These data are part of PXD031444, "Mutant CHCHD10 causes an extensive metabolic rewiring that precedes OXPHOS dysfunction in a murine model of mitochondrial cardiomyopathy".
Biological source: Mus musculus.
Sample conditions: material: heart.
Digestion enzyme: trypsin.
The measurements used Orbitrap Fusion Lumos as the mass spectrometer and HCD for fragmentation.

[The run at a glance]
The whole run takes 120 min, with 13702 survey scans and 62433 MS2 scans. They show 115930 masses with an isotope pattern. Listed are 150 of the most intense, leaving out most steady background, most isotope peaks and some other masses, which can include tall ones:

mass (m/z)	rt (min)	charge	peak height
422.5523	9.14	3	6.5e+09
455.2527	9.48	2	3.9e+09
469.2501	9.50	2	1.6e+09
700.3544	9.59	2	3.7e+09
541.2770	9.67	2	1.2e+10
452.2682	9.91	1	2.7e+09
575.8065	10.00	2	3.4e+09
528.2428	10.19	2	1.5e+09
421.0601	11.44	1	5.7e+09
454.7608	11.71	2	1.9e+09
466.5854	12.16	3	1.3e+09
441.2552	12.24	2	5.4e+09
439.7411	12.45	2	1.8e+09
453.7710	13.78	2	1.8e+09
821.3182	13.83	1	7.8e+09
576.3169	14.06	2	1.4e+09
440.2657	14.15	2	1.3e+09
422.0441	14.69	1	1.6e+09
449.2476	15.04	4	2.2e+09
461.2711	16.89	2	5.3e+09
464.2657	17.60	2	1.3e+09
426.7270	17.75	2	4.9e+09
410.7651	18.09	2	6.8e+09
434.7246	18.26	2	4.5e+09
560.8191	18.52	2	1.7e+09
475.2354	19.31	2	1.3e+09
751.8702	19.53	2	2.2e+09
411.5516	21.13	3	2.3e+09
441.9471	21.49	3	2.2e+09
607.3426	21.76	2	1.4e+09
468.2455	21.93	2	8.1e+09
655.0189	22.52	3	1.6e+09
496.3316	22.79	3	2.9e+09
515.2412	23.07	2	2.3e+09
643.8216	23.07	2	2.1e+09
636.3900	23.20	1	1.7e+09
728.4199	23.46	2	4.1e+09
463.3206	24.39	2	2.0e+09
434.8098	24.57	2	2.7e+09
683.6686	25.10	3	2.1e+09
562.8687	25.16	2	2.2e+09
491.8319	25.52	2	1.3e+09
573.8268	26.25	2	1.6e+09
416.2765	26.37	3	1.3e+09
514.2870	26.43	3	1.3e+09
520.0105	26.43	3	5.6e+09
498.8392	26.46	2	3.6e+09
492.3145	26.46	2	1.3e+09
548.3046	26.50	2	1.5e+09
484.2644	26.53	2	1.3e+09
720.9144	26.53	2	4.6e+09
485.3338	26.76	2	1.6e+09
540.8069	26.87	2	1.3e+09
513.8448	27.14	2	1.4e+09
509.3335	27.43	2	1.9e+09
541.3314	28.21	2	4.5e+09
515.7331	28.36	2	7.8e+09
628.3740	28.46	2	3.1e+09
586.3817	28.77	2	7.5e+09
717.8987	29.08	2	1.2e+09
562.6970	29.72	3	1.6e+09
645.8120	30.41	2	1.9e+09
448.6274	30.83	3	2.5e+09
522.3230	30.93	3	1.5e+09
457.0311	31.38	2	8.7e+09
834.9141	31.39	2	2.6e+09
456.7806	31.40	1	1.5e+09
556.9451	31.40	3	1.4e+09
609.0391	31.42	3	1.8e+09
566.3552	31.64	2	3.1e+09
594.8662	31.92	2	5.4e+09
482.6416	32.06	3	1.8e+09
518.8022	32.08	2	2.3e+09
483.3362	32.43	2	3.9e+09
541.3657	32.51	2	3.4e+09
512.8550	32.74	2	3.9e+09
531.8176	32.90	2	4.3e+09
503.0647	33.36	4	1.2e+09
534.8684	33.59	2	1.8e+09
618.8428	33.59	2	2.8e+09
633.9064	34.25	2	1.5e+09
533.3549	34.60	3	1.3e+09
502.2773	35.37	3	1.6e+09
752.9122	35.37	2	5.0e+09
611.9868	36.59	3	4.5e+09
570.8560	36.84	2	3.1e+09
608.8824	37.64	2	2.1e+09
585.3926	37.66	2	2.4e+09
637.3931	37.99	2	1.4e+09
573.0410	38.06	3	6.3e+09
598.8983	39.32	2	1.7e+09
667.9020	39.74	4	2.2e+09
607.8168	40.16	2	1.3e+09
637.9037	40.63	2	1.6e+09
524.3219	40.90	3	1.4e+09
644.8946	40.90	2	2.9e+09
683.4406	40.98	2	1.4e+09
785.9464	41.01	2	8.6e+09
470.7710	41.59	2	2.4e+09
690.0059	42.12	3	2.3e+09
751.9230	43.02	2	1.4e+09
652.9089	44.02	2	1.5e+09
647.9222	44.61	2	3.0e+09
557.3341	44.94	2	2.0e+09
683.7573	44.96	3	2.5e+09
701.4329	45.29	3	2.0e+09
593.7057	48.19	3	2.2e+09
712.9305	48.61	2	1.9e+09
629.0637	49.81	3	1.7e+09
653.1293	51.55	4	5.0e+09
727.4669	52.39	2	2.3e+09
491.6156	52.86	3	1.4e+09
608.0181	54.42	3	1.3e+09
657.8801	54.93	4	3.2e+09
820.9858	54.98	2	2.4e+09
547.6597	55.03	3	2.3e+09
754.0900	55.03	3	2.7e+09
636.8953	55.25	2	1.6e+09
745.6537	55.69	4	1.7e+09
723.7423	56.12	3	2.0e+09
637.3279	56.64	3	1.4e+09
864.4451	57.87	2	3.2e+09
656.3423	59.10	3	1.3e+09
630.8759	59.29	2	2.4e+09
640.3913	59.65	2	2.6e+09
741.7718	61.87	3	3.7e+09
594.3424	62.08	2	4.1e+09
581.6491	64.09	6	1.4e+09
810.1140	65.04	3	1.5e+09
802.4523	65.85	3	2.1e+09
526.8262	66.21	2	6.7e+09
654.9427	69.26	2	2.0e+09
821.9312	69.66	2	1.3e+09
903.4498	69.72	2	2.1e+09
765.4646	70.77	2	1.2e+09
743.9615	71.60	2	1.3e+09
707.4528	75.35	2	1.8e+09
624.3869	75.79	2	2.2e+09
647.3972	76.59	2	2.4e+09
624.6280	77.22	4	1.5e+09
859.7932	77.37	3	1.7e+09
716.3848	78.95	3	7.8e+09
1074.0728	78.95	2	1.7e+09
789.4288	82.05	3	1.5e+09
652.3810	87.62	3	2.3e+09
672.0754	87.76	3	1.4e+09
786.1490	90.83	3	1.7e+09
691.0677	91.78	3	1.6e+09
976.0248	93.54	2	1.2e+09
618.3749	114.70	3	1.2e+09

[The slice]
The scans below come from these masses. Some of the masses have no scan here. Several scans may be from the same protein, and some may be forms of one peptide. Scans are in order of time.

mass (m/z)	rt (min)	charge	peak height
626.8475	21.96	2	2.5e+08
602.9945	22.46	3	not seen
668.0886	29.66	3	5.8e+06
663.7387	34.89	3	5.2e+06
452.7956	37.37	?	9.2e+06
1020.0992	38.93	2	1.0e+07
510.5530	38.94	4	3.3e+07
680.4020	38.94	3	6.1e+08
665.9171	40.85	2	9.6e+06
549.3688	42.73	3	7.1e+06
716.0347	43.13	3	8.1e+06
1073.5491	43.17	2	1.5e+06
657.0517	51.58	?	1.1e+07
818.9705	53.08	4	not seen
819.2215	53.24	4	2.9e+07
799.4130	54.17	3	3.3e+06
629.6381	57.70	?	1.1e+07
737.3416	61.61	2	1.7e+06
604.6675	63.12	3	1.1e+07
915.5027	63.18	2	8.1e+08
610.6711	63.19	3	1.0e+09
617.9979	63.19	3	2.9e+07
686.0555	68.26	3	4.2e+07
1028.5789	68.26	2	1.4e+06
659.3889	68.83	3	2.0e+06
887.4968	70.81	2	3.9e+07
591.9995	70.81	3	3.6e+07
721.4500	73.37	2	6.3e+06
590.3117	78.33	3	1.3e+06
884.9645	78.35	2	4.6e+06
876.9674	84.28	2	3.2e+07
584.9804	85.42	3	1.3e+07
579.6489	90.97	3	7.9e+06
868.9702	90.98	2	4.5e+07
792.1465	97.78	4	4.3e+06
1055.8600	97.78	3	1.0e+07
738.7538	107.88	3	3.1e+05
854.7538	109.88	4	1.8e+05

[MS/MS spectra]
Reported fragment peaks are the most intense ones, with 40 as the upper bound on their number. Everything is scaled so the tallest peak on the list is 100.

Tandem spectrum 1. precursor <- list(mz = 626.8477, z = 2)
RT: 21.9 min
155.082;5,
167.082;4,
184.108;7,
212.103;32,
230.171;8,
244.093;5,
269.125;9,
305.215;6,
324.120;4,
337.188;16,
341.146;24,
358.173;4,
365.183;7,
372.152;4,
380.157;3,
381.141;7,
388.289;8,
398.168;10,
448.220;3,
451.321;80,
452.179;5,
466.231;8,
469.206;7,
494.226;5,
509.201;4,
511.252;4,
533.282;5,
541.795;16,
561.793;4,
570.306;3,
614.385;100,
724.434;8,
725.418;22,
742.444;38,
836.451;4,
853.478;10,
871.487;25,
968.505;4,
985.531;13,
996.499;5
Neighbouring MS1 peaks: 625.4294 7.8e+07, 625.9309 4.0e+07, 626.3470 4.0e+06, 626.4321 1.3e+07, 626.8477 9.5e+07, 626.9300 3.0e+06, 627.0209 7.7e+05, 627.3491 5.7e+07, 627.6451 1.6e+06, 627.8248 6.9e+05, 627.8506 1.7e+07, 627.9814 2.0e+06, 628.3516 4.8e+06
Match: LGPNEQYK(+304.21) (0.99)
From: Cytochrome c oxidase subunit NDUFA4 (Ndufa4, Q62425)
Peak annotations: 155.082: int(GP) | 184.108: int(PN-CO) | 212.103: int(PN) | 244.093: int(NE) | 269.125: int(GPN) | 305.215: intact tag | 341.146: int(PNE) | 365.183: b4-NH3 | 372.152: int(NEQ) | 398.168: int(GPNE) | 451.321: y1 | 469.206: int(PNEQ) | 494.226: b5-NH3 | 511.252: b5 | 533.282: y6-NH3 2+ | 541.795: y6 2+ | 561.793: y7-NH3 2+ | 570.306: y7 2+ | 614.385: y2 | 724.434: y3-H2O | 725.418: y3-NH3 | 742.444: y3 | 853.478: y4-H2O | 871.487: y4 | 968.505: y5-NH3 | 985.531: y5

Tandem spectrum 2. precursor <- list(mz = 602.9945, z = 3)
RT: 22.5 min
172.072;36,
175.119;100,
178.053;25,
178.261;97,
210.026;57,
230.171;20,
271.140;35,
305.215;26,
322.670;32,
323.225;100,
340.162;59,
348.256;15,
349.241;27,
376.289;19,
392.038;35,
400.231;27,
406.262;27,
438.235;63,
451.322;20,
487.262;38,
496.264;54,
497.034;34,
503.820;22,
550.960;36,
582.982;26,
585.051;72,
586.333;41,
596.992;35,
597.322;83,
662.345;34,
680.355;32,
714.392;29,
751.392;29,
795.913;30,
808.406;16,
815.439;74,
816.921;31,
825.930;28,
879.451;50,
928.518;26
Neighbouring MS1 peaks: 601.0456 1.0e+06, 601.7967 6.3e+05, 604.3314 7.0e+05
Match: (+304.21)-GSGSSAQITQVSPQR (0.99)
From: Integrin beta-3 (Itgb3, O54890)
Peak annotations: 175.119: y1 | 305.215: intact tag | 400.231: y3 | 487.262: y4 | 586.333: y5 | 596.992: precursor-H2O 3+ | 597.322: precursor-NH3 3+ | 662.345: b5-H2O | 680.355: b5 | 714.392: y6 | 751.392: b6 | 815.439: y7 | 879.451: b7 | 928.518: y8

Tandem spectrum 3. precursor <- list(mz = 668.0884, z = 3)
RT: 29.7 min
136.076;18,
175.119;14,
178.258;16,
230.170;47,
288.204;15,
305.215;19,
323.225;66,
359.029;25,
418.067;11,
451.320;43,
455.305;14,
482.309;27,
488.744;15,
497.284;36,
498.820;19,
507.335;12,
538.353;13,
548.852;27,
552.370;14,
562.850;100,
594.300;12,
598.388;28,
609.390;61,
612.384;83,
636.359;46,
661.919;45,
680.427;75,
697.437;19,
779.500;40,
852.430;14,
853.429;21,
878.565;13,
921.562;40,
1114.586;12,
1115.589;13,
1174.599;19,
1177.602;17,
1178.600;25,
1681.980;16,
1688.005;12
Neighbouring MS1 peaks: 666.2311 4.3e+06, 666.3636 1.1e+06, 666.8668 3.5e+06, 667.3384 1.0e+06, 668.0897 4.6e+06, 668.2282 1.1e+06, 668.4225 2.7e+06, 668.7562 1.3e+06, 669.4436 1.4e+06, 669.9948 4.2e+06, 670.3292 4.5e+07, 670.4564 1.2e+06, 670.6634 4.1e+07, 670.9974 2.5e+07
Match: (+304.21)-K(+304.21)ATSQVVAGTK(+304.21) (0.99)
From: Kininogen-1 (Kng1, O08677)
Peak annotations: 305.215: intact tag | 451.320: y1 | 455.305: b3 2+ | 498.820: b4 2+ | 552.370: y2 | 562.850: b5 2+ | 609.390: y3 | 612.384: b6 2+ | 661.919: b7 2+ | 680.427: y4 | 697.437: b8 2+ | 779.500: y5 | 878.565: y6

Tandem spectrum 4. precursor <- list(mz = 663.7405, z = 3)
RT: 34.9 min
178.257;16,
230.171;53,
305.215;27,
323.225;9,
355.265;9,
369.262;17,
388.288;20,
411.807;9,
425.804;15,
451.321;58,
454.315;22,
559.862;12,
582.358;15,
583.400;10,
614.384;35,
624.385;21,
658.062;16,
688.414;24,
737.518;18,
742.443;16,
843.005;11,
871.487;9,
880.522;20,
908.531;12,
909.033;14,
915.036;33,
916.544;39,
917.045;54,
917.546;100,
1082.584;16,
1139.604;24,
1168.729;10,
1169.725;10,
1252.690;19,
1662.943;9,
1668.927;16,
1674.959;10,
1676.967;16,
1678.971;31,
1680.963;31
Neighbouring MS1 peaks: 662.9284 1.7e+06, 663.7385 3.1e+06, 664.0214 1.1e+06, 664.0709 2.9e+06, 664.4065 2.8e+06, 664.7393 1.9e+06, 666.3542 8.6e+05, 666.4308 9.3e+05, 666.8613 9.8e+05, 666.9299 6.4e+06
Against scan 1, the neutral mass is about 736.52 Da heavier. Shared peaks include scan 1's y1, y2, y3 and y4.
Match: (+304.21)-K(+304.21)LGPNEQYK(+304.21) (0.99)
From: Cytochrome c oxidase subunit NDUFA4 (Ndufa4, Q62425)
Peak annotations: 305.215: intact tag | 369.262: b1 2+ | 425.804: b2 2+ | 451.321: y1 | 454.315: b3 2+ | 559.862: b5 2+ | 614.384: y2 | 624.385: b6 2+ | 658.062: precursor-NH3 3+ | 688.414: b7 2+ | 737.518: b1 | 742.443: y3 | 871.487: y4 | 1082.584: y6 | 1139.604: y7 | 1252.690: y8

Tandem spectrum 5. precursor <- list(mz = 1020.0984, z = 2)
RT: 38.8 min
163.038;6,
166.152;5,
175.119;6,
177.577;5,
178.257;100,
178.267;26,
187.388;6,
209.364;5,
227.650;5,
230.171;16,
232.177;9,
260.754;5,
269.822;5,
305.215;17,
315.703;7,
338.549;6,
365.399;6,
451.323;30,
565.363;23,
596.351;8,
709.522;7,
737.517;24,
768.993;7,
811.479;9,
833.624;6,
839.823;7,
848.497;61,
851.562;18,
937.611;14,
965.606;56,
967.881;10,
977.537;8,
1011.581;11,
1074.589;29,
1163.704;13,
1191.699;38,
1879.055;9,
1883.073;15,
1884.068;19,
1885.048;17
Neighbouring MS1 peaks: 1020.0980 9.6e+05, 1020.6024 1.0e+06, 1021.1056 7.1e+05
Match: (+304.21)-K(+304.21)NNPEPWNK(+304.21) (0.99)
From: Cytochrome c oxidase subunit NDUFA4 (Ndufa4, Q62425)
Peak annotations: 305.215: intact tag | 451.323: y1 | 565.363: y2 | 596.351: b5 2+ | 709.522: a1 | 737.517: b1 | 848.497: y4 | 851.562: b2 | 937.611: a3 | 965.606: b3 | 977.537: y5 | 1011.581: precursor-NH3 2+ | 1074.589: y6 | 1163.704: a5 | 1191.699: b5

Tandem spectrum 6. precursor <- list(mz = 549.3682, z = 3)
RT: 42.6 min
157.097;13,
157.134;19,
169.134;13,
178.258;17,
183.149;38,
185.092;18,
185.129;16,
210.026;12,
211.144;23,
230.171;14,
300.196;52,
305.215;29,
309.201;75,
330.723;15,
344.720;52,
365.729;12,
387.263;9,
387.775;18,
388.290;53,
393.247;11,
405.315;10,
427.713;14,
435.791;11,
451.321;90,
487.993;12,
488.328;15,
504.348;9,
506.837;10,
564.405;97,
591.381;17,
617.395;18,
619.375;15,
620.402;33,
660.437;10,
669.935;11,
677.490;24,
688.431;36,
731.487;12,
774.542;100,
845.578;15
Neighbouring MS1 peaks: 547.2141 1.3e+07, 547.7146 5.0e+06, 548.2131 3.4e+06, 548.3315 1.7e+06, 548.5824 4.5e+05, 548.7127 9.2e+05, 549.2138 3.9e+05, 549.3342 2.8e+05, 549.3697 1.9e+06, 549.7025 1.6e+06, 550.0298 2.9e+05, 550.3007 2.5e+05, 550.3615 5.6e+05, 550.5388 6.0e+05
Match: IAPSK(+304.21)APILK(+304.21) (0.99)
From: Kininogen-1 (Kng1, O08677)
Peak annotations: 157.134: a2 | 185.129: b2 | 305.215: intact tag | 387.775: y4 2+ | 451.321: y1 | 487.993: y8 3+ | 488.328: y8 3+ M+1 | 564.405: y2 | 591.381: int(SK(+304.21)A) | 617.395: int(PSK(+304.21)) | 677.490: y3 | 688.431: int(APSK(+304.21)) | 731.487: y8 2+ | 774.542: y4 | 845.578: y5

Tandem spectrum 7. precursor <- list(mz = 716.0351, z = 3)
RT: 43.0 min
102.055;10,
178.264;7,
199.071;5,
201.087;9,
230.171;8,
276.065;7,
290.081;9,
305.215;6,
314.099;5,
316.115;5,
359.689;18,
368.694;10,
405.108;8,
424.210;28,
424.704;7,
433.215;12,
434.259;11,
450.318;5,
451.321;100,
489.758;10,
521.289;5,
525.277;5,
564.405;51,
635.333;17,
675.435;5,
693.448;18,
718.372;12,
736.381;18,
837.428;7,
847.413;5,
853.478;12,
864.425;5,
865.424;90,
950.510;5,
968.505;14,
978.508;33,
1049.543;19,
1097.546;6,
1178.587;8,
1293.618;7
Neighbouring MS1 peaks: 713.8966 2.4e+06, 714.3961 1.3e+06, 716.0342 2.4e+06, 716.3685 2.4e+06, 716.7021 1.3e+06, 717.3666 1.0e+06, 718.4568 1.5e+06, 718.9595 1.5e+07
Match: (+304.21)-ESNTELAEDC(+57.02)EIK(+304.21) (0.99)
From: Kininogen-1 (Kng1, O08677)
Peak annotations: 102.055: imm E | 201.087: int(AE) | 276.065: int(DC(+57.02)) | 290.081: int(C(+57.02)E) | 305.215: intact tag | 316.115: int(AED) | 405.108: int(EDC(+57.02)) | 434.259: b1 | 451.321: y1 | 521.289: b2 | 564.405: y2 | 635.333: b3 | 675.435: y3-H2O | 693.448: y3 | 718.372: b4-H2O | 736.381: b4 | 837.428: a5 | 847.413: b5-H2O | 853.478: y4 | 865.424: b5 | 950.510: a6 | 968.505: y5 | 978.508: b6 | 1049.543: b7 | 1097.546: y6 | 1178.587: b8 | 1293.618: b9

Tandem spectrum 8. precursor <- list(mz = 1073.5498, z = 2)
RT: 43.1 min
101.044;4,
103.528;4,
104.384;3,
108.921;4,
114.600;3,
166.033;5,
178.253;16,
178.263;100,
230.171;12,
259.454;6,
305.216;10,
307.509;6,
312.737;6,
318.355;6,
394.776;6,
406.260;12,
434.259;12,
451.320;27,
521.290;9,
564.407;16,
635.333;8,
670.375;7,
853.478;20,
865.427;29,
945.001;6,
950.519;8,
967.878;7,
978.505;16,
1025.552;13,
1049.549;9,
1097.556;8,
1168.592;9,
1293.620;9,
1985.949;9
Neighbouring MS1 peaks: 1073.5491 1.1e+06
The same neutral mass as scan 7, in a different charge state and at about the same time. Recurring here: scan 7's b5, b6, b7, b9, y1, y2, y4 and y6.
Match: (+304.21)-ESNTELAEDC(+57.02)EIK(+304.21) (0.99)
From: Kininogen-1 (Kng1, O08677)
Peak annotations: 305.216: intact tag | 406.260: a1 | 434.259: b1 | 451.320: y1 | 521.290: b2 | 564.407: y2 | 635.333: b3 | 853.478: y4 | 865.427: b5 | 950.519: a6 | 978.505: b6 | 1049.549: b7 | 1097.556: y6 | 1168.592: y7 | 1293.620: b9

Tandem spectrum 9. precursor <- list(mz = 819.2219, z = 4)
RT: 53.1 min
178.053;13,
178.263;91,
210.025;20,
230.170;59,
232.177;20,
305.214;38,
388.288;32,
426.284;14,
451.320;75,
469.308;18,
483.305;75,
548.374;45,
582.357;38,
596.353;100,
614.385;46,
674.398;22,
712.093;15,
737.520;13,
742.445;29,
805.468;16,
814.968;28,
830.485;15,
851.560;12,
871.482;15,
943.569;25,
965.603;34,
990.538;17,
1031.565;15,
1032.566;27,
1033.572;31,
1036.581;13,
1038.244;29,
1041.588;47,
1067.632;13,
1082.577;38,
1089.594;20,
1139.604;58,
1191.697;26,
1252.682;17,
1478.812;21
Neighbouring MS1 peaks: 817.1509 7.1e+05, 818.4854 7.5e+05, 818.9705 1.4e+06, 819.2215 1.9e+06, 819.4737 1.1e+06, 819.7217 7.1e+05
Match: (+304.21)-K(+304.21)NNPEPWNK(+304.21)LGPNEQYK(+304.21) isolated at M+1 (0.99)
From: Cytochrome c oxidase subunit NDUFA4 (Ndufa4, Q62425)
Peak annotations: 305.214: intact tag | 426.284: b2 2+ | 451.320: y1 | 483.305: b3 2+ | 596.353: b5 2+ | 614.385: y2 | 674.398: b9 3+ | 712.093: b10 3+ | 737.520: b1 | 742.445: y3 | 830.485: int(PWNK(+304.21)) | 851.560: b2 | 871.482: y4 | 943.569: int(PWNK(+304.21)L) | 965.603: b3 | 1041.588: y12 2+ | 1067.632: b10 2+ | 1082.577: y6 | 1139.604: y7 | 1191.697: b5 | 1252.682: y8

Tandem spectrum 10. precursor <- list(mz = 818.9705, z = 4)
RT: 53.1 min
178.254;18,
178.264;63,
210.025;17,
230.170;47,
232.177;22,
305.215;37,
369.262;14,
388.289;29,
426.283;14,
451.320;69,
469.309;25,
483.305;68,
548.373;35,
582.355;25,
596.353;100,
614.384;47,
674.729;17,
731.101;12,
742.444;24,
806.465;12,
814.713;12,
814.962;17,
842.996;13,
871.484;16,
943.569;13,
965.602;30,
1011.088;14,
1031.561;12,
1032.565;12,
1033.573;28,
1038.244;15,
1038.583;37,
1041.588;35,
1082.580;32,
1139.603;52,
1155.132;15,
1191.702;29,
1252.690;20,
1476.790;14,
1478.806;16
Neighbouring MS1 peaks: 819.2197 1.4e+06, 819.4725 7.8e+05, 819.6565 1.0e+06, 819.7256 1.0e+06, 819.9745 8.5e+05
Against scan 5, the neutral mass is about 1233.67 Da heavier. The peaks in common include that scan's b3, b5, b5 2+ and y1.
Match: (+304.21)-K(+304.21)NNPEPWNK(+304.21)LGPNEQYK(+304.21) (0.99)
From: Cytochrome c oxidase subunit NDUFA4 (Ndufa4, Q62425)
Peak annotations: 305.215: intact tag | 369.262: b1 2+ | 426.283: b2 2+ | 451.320: y1 | 483.305: b3 2+ | 596.353: b5 2+ | 614.384: y2 | 731.101: b11 3+ | 742.444: y3 | 814.713: precursor-NH3 4+ | 814.962: precursor-NH3 4+ M+1 | 842.996: y9 2+ | 871.484: y4 | 943.569: int(PWNK(+304.21)L) | 965.602: b3 | 1011.088: b9 2+ | 1041.588: y12 2+ | 1082.580: y6 | 1139.603: y7 | 1191.702: b5 | 1252.690: y8

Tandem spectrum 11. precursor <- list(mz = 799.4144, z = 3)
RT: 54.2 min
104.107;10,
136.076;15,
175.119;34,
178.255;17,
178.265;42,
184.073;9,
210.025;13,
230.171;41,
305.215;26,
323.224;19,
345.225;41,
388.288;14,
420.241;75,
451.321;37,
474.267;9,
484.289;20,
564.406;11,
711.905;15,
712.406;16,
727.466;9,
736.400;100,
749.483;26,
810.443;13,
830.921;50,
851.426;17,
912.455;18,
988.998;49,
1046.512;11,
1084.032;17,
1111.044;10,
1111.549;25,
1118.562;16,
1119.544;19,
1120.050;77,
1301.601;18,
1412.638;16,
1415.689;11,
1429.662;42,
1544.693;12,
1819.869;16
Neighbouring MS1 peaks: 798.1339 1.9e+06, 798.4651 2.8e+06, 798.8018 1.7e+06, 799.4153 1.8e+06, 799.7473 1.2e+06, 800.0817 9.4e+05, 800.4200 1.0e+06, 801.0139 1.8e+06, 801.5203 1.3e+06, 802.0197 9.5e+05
Match: (+304.21)-N(+0.98)K(+304.21)DQGTYEDYVEGLR (0.99)
From: Myosin light polypeptide 6 (Myl6, Q60605)
Peak annotations: 136.076: imm Y | 175.119: y1 | 305.215: intact tag | 345.225: y3 | 420.241: b1 | 474.267: y4 | 484.289: b3 2+ | 736.400: y6 | 830.921: b9 2+ | 851.426: y7 | 912.455: b10 2+ | 988.998: y14 2+ | 1046.512: b13-NH3 2+ | 1111.549: b14 2+ | 1301.601: y11 | 1412.638: y12-NH3 | 1429.662: y12 | 1544.693: y13

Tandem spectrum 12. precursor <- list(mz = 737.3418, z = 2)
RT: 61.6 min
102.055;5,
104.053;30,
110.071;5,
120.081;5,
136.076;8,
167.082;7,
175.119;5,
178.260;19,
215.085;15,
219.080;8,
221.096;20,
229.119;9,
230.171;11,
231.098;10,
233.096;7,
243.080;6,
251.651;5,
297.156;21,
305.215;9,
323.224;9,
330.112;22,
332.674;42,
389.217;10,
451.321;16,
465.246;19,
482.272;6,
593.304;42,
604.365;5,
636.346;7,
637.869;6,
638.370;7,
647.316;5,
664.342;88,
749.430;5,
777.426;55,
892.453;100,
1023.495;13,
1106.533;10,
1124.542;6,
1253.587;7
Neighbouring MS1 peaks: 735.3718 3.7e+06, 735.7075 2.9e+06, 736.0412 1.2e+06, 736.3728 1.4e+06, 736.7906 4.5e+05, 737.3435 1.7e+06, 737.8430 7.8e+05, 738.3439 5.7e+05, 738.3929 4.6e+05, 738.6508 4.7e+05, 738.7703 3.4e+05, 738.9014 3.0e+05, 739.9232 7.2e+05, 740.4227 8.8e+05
Match: (+304.21)-C(+57.02)QALDMTEMA (0.99)
From: Kininogen-1 (Kng1, O08677)
Peak annotations: 102.055: imm E | 104.053: imm M | 215.085: int(MT-H2O) | 221.096: y2 | 229.119: int(LD) | 231.098: int(TE) | 233.096: int(MT) | 305.215: intact tag | 465.246: b1 | 593.304: b2 | 636.346: a3 | 647.316: b3-NH3 | 664.342: b3 | 749.430: a4 | 777.426: b4 | 892.453: b5 | 1023.495: b6 | 1106.533: b7-H2O | 1124.542: b7 | 1253.587: b8

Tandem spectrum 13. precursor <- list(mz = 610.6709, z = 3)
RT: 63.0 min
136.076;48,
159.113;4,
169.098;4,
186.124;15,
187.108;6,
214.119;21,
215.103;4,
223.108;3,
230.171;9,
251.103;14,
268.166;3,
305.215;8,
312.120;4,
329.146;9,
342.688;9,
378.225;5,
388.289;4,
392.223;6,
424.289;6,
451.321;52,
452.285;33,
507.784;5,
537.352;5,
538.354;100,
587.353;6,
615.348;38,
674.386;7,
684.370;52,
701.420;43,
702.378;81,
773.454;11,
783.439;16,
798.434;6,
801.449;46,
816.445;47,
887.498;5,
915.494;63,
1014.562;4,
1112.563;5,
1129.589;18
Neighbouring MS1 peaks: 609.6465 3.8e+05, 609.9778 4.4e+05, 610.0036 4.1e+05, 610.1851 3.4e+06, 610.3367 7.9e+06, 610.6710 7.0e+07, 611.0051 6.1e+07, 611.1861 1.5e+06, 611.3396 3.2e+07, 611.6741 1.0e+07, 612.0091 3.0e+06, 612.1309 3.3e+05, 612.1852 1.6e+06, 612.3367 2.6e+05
Match: (+304.21)-FYSVNVDYSK(+304.21) (0.99)
From: Cytochrome c oxidase subunit NDUFA4 (Ndufa4, Q62425)
Peak annotations: 136.076: imm Y | 159.113: int(SV-CO) | 169.098: int(SV-H2O) | 186.124: int(VN-CO) | 187.108: int(SV) | 214.119: int(VN) | 215.103: int(VD) | 223.108: int(YS-CO) | 251.103: int(YS) | 305.215: intact tag | 329.146: int(NVD) | 424.289: a1 | 451.321: y1 | 452.285: b1 | 538.354: y2 | 587.353: a2 | 615.348: b2 | 674.386: a3 | 684.370: b3-H2O | 701.420: y3 | 702.378: b3 | 773.454: a4 | 783.439: b4-H2O | 798.434: y4-H2O | 801.449: b4 | 816.445: y4 | 887.498: a5 | 915.494: b5 | 1014.562: b6 | 1112.563: b7-NH3 | 1129.589: b7

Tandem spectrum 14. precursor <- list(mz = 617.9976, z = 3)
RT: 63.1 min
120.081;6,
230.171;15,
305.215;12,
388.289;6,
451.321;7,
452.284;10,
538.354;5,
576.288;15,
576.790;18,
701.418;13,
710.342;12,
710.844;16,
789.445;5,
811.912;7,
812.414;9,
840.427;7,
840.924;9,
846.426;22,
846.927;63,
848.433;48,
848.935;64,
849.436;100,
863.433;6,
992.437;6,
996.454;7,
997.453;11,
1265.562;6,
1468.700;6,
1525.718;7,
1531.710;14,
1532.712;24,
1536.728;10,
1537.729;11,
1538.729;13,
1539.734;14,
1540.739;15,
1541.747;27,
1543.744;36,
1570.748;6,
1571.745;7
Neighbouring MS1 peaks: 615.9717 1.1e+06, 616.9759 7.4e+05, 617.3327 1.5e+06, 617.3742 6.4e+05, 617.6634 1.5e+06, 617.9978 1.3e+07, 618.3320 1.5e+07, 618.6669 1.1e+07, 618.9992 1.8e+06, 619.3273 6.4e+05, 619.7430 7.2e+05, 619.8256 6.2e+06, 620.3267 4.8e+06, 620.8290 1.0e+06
Match: (+304.21)-FYSVNVDYSK(+304.21) with a sodium ion in place of a proton (+21.982 Da) (unlocalised) (0.40)
From: Cytochrome c oxidase subunit NDUFA4 (Ndufa4, Q62425), if the peptide is right
Peak annotations: 120.081: imm F | 305.215: intact tag | 451.321: y1 | 452.284: b1 | 538.354: y2 | 701.418: y3

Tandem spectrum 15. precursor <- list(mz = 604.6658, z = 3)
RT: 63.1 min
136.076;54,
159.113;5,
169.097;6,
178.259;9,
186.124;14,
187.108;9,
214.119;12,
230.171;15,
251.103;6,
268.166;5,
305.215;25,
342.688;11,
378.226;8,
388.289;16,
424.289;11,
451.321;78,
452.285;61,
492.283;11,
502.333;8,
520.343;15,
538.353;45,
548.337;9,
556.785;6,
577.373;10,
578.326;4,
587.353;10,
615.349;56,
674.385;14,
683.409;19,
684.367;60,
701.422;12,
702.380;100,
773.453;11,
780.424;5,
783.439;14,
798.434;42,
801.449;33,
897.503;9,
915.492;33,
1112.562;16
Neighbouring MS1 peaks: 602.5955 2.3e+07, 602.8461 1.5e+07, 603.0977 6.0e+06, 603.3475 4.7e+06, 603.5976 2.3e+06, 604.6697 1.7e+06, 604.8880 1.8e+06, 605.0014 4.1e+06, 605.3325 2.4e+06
Match: unidentified

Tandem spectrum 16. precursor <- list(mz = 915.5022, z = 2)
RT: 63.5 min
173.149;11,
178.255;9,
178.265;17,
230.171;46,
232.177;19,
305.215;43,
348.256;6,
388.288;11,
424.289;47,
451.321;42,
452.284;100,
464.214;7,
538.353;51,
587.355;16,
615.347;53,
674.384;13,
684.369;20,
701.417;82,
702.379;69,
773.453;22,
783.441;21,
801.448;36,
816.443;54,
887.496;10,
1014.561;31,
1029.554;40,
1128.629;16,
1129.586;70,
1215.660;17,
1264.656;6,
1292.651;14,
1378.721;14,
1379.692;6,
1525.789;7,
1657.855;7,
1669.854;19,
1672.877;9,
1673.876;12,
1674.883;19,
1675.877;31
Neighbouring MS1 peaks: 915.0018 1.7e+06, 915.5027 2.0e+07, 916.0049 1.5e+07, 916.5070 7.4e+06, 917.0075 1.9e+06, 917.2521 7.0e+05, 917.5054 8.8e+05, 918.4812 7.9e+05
The same neutral mass as scan 13, in a different charge state and at about the same time. The peaks in common include that scan's b3, b4, b6, b7, y1, y2, y3 and y4.
Match: (+304.21)-FYSVNVDYSK(+304.21) (0.99)
From: Cytochrome c oxidase subunit NDUFA4 (Ndufa4, Q62425)
Peak annotations: 305.215: intact tag | 424.289: a1 | 451.321: y1 | 452.284: b1 | 464.214: int(YSVN) | 538.353: y2 | 587.355: a2 | 615.347: b2 | 674.384: a3 | 684.369: b3-H2O | 701.417: y3 | 702.379: b3 | 773.453: a4 | 783.441: b4-H2O | 801.448: b4 | 816.443: y4 | 1014.561: b6 | 1029.554: y6 | 1128.629: y7 | 1129.586: b7 | 1215.660: y8 | 1264.656: a8 | 1292.651: b8 | 1378.721: y9 | 1379.692: b9

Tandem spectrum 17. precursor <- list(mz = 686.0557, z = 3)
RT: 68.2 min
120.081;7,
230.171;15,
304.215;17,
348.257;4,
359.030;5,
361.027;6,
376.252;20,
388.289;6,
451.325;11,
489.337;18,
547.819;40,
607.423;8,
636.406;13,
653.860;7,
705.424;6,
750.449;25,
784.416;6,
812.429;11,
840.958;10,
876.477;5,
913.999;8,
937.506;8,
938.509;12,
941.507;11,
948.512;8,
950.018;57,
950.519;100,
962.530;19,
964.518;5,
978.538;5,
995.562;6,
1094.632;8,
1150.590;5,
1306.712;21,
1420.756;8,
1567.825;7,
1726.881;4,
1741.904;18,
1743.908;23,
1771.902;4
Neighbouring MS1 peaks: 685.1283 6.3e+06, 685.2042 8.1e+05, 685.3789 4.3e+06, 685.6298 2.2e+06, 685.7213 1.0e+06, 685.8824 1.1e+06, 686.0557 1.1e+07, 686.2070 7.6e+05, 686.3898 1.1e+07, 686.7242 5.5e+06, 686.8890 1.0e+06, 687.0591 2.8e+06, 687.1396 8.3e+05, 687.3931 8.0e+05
Match: (+304.21)-ALFNPDVSWDRK(+304.21) (0.99)
From: Cytochrome c oxidase subunit NDUFA4 (Ndufa4, Q62425)
Peak annotations: 120.081: imm F | 304.215: y2 2+ | 348.257: a1 | 376.252: b1 | 451.325: y1 | 489.337: b2 | 547.819: y6 2+ | 607.423: y2 | 636.406: b3 | 653.860: y8 2+ | 705.424: y3-NH3 | 750.449: b4 | 784.416: y10 2+ | 840.958: y11 2+ | 962.530: b6 | 978.538: y5-NH3 | 995.562: y5 | 1094.632: y6 | 1306.712: y8 | 1420.756: y9 | 1567.825: y10

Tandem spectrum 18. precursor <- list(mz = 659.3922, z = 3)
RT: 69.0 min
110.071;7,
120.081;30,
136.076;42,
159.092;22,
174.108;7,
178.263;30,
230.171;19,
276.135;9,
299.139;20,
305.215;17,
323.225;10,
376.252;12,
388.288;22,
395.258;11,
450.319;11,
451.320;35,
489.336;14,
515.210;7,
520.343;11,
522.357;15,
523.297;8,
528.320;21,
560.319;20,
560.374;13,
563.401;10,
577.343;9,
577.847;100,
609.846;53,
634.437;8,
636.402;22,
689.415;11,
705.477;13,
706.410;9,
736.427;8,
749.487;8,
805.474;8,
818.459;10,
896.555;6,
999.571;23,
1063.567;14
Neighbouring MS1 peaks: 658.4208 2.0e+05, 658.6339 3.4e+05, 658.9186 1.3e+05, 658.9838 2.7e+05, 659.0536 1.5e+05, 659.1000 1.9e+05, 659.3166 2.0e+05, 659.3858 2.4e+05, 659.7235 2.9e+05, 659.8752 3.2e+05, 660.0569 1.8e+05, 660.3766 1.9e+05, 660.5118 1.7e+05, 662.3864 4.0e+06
Match: TDGK(+304.21)VFQFLNAK(+304.21) (0.90)
From: Large ribosomal subunit protein eL24 (Rpl24, Q8BP67)
Peak annotations: 120.081: imm F | 305.215: intact tag | 451.320: y1 | 522.357: y2 | 636.402: y3 | 706.410: b4 | 749.487: y4 | 805.474: b5 | 896.555: y5 | 1063.567: b7-NH3

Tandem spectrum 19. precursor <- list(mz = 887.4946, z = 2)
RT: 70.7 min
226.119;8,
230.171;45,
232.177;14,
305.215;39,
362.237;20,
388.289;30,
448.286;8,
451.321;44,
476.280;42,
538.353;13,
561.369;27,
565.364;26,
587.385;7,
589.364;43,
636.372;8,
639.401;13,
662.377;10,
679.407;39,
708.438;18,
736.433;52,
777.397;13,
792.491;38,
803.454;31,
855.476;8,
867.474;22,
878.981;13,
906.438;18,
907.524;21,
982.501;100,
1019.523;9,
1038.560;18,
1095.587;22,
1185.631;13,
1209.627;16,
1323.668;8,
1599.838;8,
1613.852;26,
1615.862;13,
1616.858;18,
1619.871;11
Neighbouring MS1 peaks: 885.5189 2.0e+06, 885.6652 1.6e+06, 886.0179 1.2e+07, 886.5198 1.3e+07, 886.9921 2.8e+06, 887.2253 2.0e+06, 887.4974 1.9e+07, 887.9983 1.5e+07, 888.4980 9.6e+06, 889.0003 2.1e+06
Match: (+304.21)-GNLFMDINNK(+304.21) (0.99)
From: Kininogen-1 (Kng1, O08677)
Peak annotations: 305.215: intact tag | 362.237: b1 | 448.286: a2 | 451.321: y1 | 476.280: b2 | 561.369: a3 | 565.364: y2 | 589.364: b3 | 662.377: y3-NH3 | 679.407: y3 | 708.438: a4 | 736.433: b4 | 792.491: y4 | 867.474: b5 | 878.981: precursor-NH3 2+ | 907.524: y5 | 982.501: b6 | 1038.560: y6 | 1095.587: b7 | 1185.631: y7 | 1209.627: b8 | 1323.668: b9
Looks chimeric with: (+304.21)-EVEDELGPK(+304.21)PQLEM(+15.99)VTEAATDTSK(+304.21), charge 4, m/z 887.22; its peaks: 538.353: y2 | 639.401: y3 | 777.397: b4 | 855.476: y5 | 906.438: b5 | 1019.523: b6

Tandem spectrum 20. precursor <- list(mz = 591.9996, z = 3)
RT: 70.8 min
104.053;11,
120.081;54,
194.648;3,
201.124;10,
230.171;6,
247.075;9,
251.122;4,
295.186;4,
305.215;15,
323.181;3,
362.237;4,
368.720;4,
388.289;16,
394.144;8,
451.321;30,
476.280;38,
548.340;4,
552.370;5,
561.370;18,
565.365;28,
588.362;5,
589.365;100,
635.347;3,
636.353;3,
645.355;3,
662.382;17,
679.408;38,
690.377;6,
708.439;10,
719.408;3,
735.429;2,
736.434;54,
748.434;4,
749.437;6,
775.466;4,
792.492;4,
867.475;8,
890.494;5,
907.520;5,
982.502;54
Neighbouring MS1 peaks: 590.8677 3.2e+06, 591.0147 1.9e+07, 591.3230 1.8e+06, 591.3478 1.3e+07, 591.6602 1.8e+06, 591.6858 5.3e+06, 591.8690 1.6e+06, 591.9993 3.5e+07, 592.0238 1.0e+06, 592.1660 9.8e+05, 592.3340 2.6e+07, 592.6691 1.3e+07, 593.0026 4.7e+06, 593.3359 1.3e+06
Same neutral mass as scan 19, in a different charge state and at about the same time. Shared peaks include that scan's b4, b5, b6, y1, y2, y3, y4 and y5.
Match: (+304.21)-GNLFMDINNK(+304.21) (0.99)
From: Kininogen-1 (Kng1, O08677)
Peak annotations: 104.053: imm M | 120.081: imm F | 247.075: int(MD) | 305.215: intact tag | 362.237: b1 | 394.144: int(FMD) | 451.321: y1 | 476.280: b2 | 548.340: y2-NH3 | 561.370: a3 | 565.365: y2 | 589.365: b3 | 662.382: y3-NH3 | 679.408: y3 | 708.439: a4 | 719.408: b4-NH3 | 736.434: b4 | 775.466: y4-NH3 | 792.492: y4 | 867.475: b5 | 890.494: y5-NH3 | 907.520: y5 | 982.502: b6

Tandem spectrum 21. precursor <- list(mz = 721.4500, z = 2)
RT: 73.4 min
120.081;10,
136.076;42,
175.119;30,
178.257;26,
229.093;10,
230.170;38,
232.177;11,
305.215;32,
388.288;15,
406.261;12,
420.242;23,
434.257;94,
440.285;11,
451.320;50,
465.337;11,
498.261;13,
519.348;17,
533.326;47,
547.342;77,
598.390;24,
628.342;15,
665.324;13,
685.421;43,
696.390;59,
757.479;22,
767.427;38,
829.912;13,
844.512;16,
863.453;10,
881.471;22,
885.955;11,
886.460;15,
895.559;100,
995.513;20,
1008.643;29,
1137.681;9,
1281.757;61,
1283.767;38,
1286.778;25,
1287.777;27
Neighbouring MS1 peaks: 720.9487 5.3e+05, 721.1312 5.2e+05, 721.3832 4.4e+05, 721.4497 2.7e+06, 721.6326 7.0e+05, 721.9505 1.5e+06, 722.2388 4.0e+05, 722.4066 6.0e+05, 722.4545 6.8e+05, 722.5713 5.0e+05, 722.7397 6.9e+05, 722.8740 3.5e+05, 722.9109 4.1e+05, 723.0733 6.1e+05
Match: (+304.21)-ELPLSFK(+304.21) (0.50) / (+304.21)-ELPISFK(+304.21) (0.50)
Leucine and isoleucine cannot be told apart here.
From: Collagen alpha-1(XXIV) chain (Col24a1, Q30D77) (or a close relative)
Peak annotations under the best match: 120.081: imm F | 305.215: intact tag | 406.261: a1 | 434.257: b1 | 451.320: y1 | 519.348: a2 | 547.342: b2 | 598.390: y2 | 685.421: y3 | 757.479: b4 | 844.512: b5 | 895.559: y5 | 1008.643: y6

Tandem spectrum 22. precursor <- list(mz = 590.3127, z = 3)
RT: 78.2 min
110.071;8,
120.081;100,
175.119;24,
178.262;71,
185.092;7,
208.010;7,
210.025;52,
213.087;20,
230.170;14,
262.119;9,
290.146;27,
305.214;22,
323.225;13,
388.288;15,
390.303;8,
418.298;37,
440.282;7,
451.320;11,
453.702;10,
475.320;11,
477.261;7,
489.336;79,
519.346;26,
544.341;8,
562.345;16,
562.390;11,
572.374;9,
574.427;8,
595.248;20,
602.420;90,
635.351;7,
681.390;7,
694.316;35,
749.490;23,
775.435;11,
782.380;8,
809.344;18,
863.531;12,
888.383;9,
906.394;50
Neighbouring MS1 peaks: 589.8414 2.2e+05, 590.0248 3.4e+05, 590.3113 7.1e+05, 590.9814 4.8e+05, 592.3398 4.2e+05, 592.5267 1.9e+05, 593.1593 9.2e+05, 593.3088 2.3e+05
Match: (+304.21)-LALFNPDVSW(+31.99)DR (0.90)
From: Cytochrome c oxidase subunit NDUFA4 (Ndufa4, Q62425)
Peak annotations: 120.081: imm F | 175.119: y1 | 185.092: int(PD-CO) | 213.087: int(PD) | 262.119: int(FN) | 290.146: y2 | 305.214: intact tag | 390.303: a1 | 418.298: b1 | 453.702: y7 2+ | 489.336: b2 | 574.427: a3 | 595.248: y4 | 602.420: b3 | 694.316: y5 | 749.490: b4 | 809.344: y6 | 863.531: b5 | 888.383: y7-H2O | 906.394: y7

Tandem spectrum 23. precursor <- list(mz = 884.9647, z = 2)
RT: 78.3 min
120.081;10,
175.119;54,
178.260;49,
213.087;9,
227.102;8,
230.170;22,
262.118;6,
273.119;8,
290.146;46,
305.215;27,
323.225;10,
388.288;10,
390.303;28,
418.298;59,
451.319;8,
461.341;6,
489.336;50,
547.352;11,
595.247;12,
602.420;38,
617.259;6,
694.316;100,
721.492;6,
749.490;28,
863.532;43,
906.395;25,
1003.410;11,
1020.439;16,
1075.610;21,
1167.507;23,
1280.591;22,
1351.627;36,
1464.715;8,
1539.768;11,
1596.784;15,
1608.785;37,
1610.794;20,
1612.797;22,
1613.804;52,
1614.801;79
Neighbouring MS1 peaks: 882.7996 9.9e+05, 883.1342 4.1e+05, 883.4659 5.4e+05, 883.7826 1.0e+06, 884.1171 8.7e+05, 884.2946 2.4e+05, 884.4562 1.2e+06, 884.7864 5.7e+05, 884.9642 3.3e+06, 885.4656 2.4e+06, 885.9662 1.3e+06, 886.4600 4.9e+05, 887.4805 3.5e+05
Same neutral mass as scan 22, at another charge and at about the same time. The peaks in common include scan 22's b3, b4, b5, y1, y2, y4, y5 and y7.
Match: (+304.21)-LALFNPDVSW(+31.99)DR (0.90)
From: Cytochrome c oxidase subunit NDUFA4 (Ndufa4, Q62425)
Peak annotations: 120.081: imm F | 175.119: y1 | 213.087: int(PD) | 262.118: int(FN) | 273.119: y2-NH3 | 290.146: y2 | 305.215: intact tag | 390.303: a1 | 418.298: b1 | 461.341: a2 | 489.336: b2 | 595.247: y4 | 602.420: b3 | 617.259: int(PDVSW(+31.99)) | 694.316: y5 | 721.492: a4 | 749.490: b4 | 863.532: b5 | 906.395: y7 | 1003.410: y8-NH3 | 1020.439: y8 | 1075.610: b7 | 1167.507: y9 | 1280.591: y10 | 1351.627: y11

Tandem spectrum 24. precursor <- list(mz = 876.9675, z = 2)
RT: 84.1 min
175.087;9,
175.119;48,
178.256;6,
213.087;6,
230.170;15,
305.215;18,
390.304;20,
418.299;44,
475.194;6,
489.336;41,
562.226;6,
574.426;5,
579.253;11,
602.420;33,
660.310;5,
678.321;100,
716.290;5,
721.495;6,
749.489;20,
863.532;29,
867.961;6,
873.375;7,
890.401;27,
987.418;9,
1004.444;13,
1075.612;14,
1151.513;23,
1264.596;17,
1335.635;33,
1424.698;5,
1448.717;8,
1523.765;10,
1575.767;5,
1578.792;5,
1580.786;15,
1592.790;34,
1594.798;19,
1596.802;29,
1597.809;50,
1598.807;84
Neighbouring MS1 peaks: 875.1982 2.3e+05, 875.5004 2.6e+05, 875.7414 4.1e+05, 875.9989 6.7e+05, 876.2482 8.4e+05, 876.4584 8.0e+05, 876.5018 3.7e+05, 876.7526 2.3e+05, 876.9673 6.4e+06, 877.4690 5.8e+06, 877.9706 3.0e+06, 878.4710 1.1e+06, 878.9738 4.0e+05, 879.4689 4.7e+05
Relative to scan 23, the neutral mass is about 15.99 Da lighter. The peaks in common include that scan's b1, b2, b3, b4, b5, b7 and y1. Shifted by that mass: scan 23's y4 to 579.253, y5 to 678.321, y7 to 890.401, y8 to 1004.444, y9 to 1151.513.
Match: (+304.21)-LALFNPDVSW(+15.99)DR (0.75)
From: Cytochrome c oxidase subunit NDUFA4 (Ndufa4, Q62425), if the peptide is right
Peak annotations: 175.119: y1 | 213.087: int(PD) | 305.215: intact tag | 390.304: a1 | 418.299: b1 | 475.194: y3-NH3 | 489.336: b2 | 562.226: y4-NH3 | 574.426: a3 | 579.253: y4 | 602.420: b3 | 660.310: y5-H2O | 678.321: y5 | 716.290: int(PDVSW(+15.99)D) | 721.495: a4 | 749.489: b4 | 863.532: b5 | 867.961: precursor-H2O 2+ | 873.375: y7-NH3 | 890.401: y7 | 987.418: y8-NH3 | 1004.444: y8 | 1075.612: b7 | 1151.513: y9 | 1264.596: y10 | 1335.635: y11

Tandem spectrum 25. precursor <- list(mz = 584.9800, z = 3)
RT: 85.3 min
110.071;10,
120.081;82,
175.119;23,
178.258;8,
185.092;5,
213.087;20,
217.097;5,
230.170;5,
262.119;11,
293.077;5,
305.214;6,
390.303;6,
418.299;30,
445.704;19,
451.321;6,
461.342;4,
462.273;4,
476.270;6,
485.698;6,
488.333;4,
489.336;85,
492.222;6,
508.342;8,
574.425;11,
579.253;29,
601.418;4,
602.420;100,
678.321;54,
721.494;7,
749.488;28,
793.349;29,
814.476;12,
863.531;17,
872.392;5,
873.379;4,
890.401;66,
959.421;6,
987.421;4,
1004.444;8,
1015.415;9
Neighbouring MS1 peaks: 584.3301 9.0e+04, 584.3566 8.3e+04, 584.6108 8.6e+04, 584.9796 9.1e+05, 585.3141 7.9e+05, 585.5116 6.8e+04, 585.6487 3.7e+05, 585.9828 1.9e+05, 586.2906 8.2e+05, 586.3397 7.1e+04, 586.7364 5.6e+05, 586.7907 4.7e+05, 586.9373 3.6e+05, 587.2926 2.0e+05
Relative to scan 23, this peptide measures about 16.00 Da lighter. Recurring here: that scan's b1, b2, b3, b4, b5 and y1. Moved by the same mass: that scan's y4 to 579.253, y5 to 678.321, y7 to 890.401, y8 to 1004.444.
Match: (+304.21)-LALFNPDVSW(+15.99)DR (0.75)
From: Cytochrome c oxidase subunit NDUFA4 (Ndufa4, Q62425), if the peptide is right
Peak annotations: 120.081: imm F | 175.119: y1 | 185.092: int(PD-CO) | 213.087: int(PD) | 262.119: int(FN) | 305.214: intact tag | 390.303: a1 | 418.299: b1 | 445.704: y7 2+ | 461.342: a2 | 489.336: b2 | 492.222: y3 | 574.425: a3 | 579.253: y4 | 602.420: b3 | 678.321: y5 | 721.494: a4 | 749.488: b4 | 793.349: y6 | 863.531: b5 | 872.392: y7-H2O | 873.379: y7-NH3 | 890.401: y7 | 987.421: y8-NH3 | 1004.444: y8

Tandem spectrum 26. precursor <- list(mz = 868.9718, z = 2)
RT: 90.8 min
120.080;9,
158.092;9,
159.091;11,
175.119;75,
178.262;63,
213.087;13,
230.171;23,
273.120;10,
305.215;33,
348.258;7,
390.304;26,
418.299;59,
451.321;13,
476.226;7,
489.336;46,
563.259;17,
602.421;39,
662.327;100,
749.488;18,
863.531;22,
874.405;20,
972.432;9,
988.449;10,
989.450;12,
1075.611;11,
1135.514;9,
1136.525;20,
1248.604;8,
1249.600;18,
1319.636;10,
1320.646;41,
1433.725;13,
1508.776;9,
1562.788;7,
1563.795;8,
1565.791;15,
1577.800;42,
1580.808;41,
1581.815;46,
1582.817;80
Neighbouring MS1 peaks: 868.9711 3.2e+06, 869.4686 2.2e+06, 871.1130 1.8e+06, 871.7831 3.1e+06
Compared with scan 23, this peptide measures about 31.99 Da lighter. The peaks in common include scan 23's b1, b2, b3, b4, b5, b7 and y1. Shifted by that mass: scan 23's y4 to 563.259, y5 to 662.327, y7 to 874.405, y8 to 988.449, y9 to 1135.514.
Match: (+304.21)-LALFNPDVSWDR (0.99)
From: Cytochrome c oxidase subunit NDUFA4 (Ndufa4, Q62425)
Peak annotations: 120.080: imm F | 158.092: y1-NH3 | 159.091: imm W | 175.119: y1 | 213.087: int(PD) | 273.120: y2-NH3 | 305.215: intact tag | 390.304: a1 | 418.299: b1 | 476.226: y3 | 489.336: b2 | 563.259: y4 | 602.421: b3 | 662.327: y5 | 749.488: b4 | 863.531: b5 | 874.405: y7 | 988.449: y8 | 989.450: y8 M+1 | 1075.611: b7 | 1135.514: y9 | 1248.604: y10 | 1319.636: y11

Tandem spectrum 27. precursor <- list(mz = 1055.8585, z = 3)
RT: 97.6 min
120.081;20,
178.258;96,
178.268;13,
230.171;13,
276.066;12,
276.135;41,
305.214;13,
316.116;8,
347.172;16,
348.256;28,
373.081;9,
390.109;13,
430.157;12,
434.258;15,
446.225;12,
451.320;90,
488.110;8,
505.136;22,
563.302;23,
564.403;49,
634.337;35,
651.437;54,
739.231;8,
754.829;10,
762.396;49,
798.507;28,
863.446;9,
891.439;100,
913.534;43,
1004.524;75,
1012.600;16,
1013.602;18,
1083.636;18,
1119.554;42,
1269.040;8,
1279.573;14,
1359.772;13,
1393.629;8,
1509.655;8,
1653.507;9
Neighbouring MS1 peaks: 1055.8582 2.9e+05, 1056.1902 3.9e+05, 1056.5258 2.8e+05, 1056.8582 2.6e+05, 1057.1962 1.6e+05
Match: (+304.21)-EEAQEIDC(+57.02)NDEAVFQAVDFSLK(+304.21) (0.99)
From: Kininogen-1 (Kng1, O08677)
Peak annotations: 120.081: imm F | 276.066: int(DC(+57.02)) | 276.135: int(FQ) | 305.214: intact tag | 316.116: int(DEA) | 347.172: int(FQA) | 390.109: int(DC(+57.02)N) | 430.157: int(NDEA) | 434.258: b1 | 451.320: y1 | 505.136: int(DC(+57.02)ND) | 563.302: b2 | 564.403: y2 | 634.337: b3 | 651.437: y3 | 762.396: b4 | 798.507: y4 | 863.446: a5 | 891.439: b5 | 913.534: y5 | 1004.524: b6 | 1012.600: y6 | 1013.602: y6 M+1 | 1083.636: y7 | 1119.554: b7 | 1279.573: b8 | 1393.629: b9

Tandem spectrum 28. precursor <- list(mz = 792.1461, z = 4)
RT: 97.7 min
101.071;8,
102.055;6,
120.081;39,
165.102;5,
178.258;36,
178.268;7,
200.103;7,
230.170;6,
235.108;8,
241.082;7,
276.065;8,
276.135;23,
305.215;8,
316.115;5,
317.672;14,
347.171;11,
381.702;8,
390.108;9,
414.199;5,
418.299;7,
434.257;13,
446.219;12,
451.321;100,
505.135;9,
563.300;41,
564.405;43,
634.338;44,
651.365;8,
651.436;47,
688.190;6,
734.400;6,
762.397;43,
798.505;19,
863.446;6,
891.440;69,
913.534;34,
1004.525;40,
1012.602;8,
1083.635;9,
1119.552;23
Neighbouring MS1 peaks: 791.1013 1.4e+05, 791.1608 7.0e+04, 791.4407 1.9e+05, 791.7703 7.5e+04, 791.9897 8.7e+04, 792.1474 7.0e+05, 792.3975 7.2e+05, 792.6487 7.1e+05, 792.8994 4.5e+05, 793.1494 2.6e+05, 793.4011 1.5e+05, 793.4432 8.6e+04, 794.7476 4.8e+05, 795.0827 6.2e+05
Same neutral mass as scan 27, at another charge and at about the same time. Recurring here: that scan's b7, y1, y2, y3, y4, y5, y6 and y7.
Match: (+304.21)-EEAQEIDC(+57.02)NDEAVFQAVDFSLK(+304.21) (0.99)
From: Kininogen-1 (Kng1, O08677)
Peak annotations: 101.071: imm Q | 102.055: imm E | 120.081: imm F | 200.103: int(AQ) | 235.108: int(FS) | 276.065: int(DC(+57.02)) | 276.135: int(FQ) | 305.215: intact tag | 316.115: int(DEA) | 347.171: int(FQA) | 390.108: int(DC(+57.02)N) | 414.199: int(QAVD) | 434.257: b1 | 451.321: y1 | 505.135: int(DC(+57.02)ND) | 563.300: b2 | 564.405: y2 | 634.338: b3 | 651.436: y3 | 734.400: a4 | 762.397: b4 | 798.505: y4 | 863.446: a5 | 891.440: b5 | 913.534: y5 | 1004.525: b6 | 1012.602: y6 | 1083.635: y7 | 1119.552: b7

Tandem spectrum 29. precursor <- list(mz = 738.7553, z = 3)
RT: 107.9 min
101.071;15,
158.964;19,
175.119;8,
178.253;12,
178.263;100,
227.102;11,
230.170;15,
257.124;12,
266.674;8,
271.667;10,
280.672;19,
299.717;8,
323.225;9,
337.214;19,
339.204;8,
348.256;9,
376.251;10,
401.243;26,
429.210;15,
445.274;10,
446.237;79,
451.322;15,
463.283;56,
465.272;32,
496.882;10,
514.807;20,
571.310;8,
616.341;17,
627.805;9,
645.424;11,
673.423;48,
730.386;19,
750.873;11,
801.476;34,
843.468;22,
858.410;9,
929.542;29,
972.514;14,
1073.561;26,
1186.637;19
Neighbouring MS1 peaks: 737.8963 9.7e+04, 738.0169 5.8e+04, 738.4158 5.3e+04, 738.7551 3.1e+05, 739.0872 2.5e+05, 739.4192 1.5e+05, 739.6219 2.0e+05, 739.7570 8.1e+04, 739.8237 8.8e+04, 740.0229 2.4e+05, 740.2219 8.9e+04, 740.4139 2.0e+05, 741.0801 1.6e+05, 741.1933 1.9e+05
Match: (+304.21)-ASPLQQVLTELNGIPSSR (0.99)
From: Ribosomal oxygenase 1 (Riox1, Q9JJF3)
Peak annotations: 101.071: imm Q | 175.119: y1 | 257.124: int(QQ) | 339.204: int(PLQ) | 348.256: a1 | 376.251: b1 | 429.210: y4-NH3 | 445.274: b2-H2O | 446.237: y4 | 463.283: b2 | 616.341: y6 | 645.424: a4 | 673.423: b4 | 730.386: y7 | 801.476: b5 | 843.468: y8 | 929.542: b6 | 972.514: y9 | 1073.561: y10 | 1186.637: y11

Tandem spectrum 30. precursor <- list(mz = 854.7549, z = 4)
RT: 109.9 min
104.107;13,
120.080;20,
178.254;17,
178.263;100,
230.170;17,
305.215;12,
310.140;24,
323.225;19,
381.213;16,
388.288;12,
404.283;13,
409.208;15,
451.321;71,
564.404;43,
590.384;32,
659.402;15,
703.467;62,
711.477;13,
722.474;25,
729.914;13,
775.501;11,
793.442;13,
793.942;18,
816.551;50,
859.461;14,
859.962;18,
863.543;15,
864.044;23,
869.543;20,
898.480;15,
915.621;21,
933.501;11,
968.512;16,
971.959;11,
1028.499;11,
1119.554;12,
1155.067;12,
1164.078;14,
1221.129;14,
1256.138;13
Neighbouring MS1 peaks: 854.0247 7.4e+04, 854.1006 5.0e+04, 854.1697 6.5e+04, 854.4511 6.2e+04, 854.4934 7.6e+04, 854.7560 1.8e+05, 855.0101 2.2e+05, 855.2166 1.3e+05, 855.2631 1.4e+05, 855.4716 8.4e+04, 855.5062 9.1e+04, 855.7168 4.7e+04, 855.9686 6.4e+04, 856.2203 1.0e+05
Match: (+304.21)-VSVLIVQQTDTSDPEK(+304.21)VVSAFLK(+304.21) (0.90)
From: Ran GTPase-activating protein 1 (Rangap1, P46061)
Peak annotations: 120.080: imm F | 305.215: intact tag | 404.283: b1 | 451.321: y1 | 564.404: y2 | 590.384: b3 | 659.402: int(PEK(+304.21)) | 703.467: b4 | 711.477: y3 | 816.551: b5 | 863.543: y10 2+ | 864.044: y10 2+ M+1 | 869.543: y5 | 915.621: b6

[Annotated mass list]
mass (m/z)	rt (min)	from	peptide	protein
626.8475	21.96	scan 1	LGPNEQYK(+304.21)	Ndufa4
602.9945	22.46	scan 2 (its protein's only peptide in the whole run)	(+304.21)-GSGSSAQITQVSPQR	Itgb3 (rests on one peptide)
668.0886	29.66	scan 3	(+304.21)-K(+304.21)ATSQVVAGTK(+304.21)	Kng1
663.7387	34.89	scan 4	(+304.21)-K(+304.21)LGPNEQYK(+304.21)	Ndufa4
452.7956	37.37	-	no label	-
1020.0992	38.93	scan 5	(+304.21)-K(+304.21)NNPEPWNK(+304.21)	Ndufa4
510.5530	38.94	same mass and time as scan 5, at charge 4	(+304.21)-K(+304.21)NNPEPWNK(+304.21)	Ndufa4
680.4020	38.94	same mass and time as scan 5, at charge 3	(+304.21)-K(+304.21)NNPEPWNK(+304.21)	Ndufa4
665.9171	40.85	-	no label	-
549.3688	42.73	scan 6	IAPSK(+304.21)APILK(+304.21)	Kng1
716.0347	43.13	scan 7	(+304.21)-ESNTELAEDC(+57.02)EIK(+304.21)	Kng1
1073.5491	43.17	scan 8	(+304.21)-ESNTELAEDC(+57.02)EIK(+304.21)	Kng1
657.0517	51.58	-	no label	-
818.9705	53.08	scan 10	(+304.21)-K(+304.21)NNPEPWNK(+304.21)LGPNEQYK(+304.21)	Ndufa4
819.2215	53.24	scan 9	(+304.21)-K(+304.21)NNPEPWNK(+304.21)LGPNEQYK(+304.21) isolated at M+1	Ndufa4
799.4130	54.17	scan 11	(+304.21)-N(+0.98)K(+304.21)DQGTYEDYVEGLR	Myl6
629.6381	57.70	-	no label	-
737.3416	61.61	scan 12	(+304.21)-C(+57.02)QALDMTEMA	Kng1
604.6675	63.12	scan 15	no label	-
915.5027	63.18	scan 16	(+304.21)-FYSVNVDYSK(+304.21)	Ndufa4
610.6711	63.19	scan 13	(+304.21)-FYSVNVDYSK(+304.21)	Ndufa4
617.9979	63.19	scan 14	(+304.21)-FYSVNVDYSK(+304.21) + a sodium ion in place of a proton (+21.982 Da) (site open) (only a guess)	Ndufa4, if the peptide is right
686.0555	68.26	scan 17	(+304.21)-ALFNPDVSWDRK(+304.21)	Ndufa4
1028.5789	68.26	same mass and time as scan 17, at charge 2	(+304.21)-ALFNPDVSWDRK(+304.21)	Ndufa4
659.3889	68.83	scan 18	TDGK(+304.21)VFQFLNAK(+304.21)	Rpl24
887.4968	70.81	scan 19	(+304.21)-GNLFMDINNK(+304.21)	Kng1
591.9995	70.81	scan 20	(+304.21)-GNLFMDINNK(+304.21)	Kng1
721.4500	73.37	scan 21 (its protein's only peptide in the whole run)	(+304.21)-ELPLSFK(+304.21) (I or L uncertain)	Col24a1 (or a close relative) (rests on one peptide)
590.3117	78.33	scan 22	(+304.21)-LALFNPDVSW(+31.99)DR	Ndufa4
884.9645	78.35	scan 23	(+304.21)-LALFNPDVSW(+31.99)DR	Ndufa4
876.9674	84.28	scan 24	(+304.21)-LALFNPDVSW(+15.99)DR (uncertain)	Ndufa4, if the peptide is right
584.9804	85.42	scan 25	(+304.21)-LALFNPDVSW(+15.99)DR (uncertain)	Ndufa4, if the peptide is right
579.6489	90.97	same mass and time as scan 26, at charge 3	(+304.21)-LALFNPDVSWDR	Ndufa4
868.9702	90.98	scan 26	(+304.21)-LALFNPDVSWDR	Ndufa4
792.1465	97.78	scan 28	(+304.21)-EEAQEIDC(+57.02)NDEAVFQAVDFSLK(+304.21)	Kng1
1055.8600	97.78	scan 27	(+304.21)-EEAQEIDC(+57.02)NDEAVFQAVDFSLK(+304.21)	Kng1
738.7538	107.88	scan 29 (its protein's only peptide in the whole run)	(+304.21)-ASPLQQVLTELNGIPSSR	Riox1 (rests on one peptide)
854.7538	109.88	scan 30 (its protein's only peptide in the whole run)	(+304.21)-VSVLIVQQTDTSDPEK(+304.21)VVSAFLK(+304.21)	Rangap1 (rests on one peptide)

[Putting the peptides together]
- Scans 1, 4, 5, 9, 10, 13, 16, 17, 22, 23 and 26: 7 peptides of Cytochrome c oxidase subunit NDUFA4 (Ndufa4, Q62425). These scans cover residues 36-74 of its 82 residues. Scans 14, 24 and 25 may belong here too.
- Scans 3, 6, 7, 8, 12, 19, 20, 27 and 28: 6 peptides of Kininogen-1 (Kng1, O08677). These scans cover residues 21-42, 127-136, 230-239, 305-315, 330-342 and 369-378 of its 661 residues.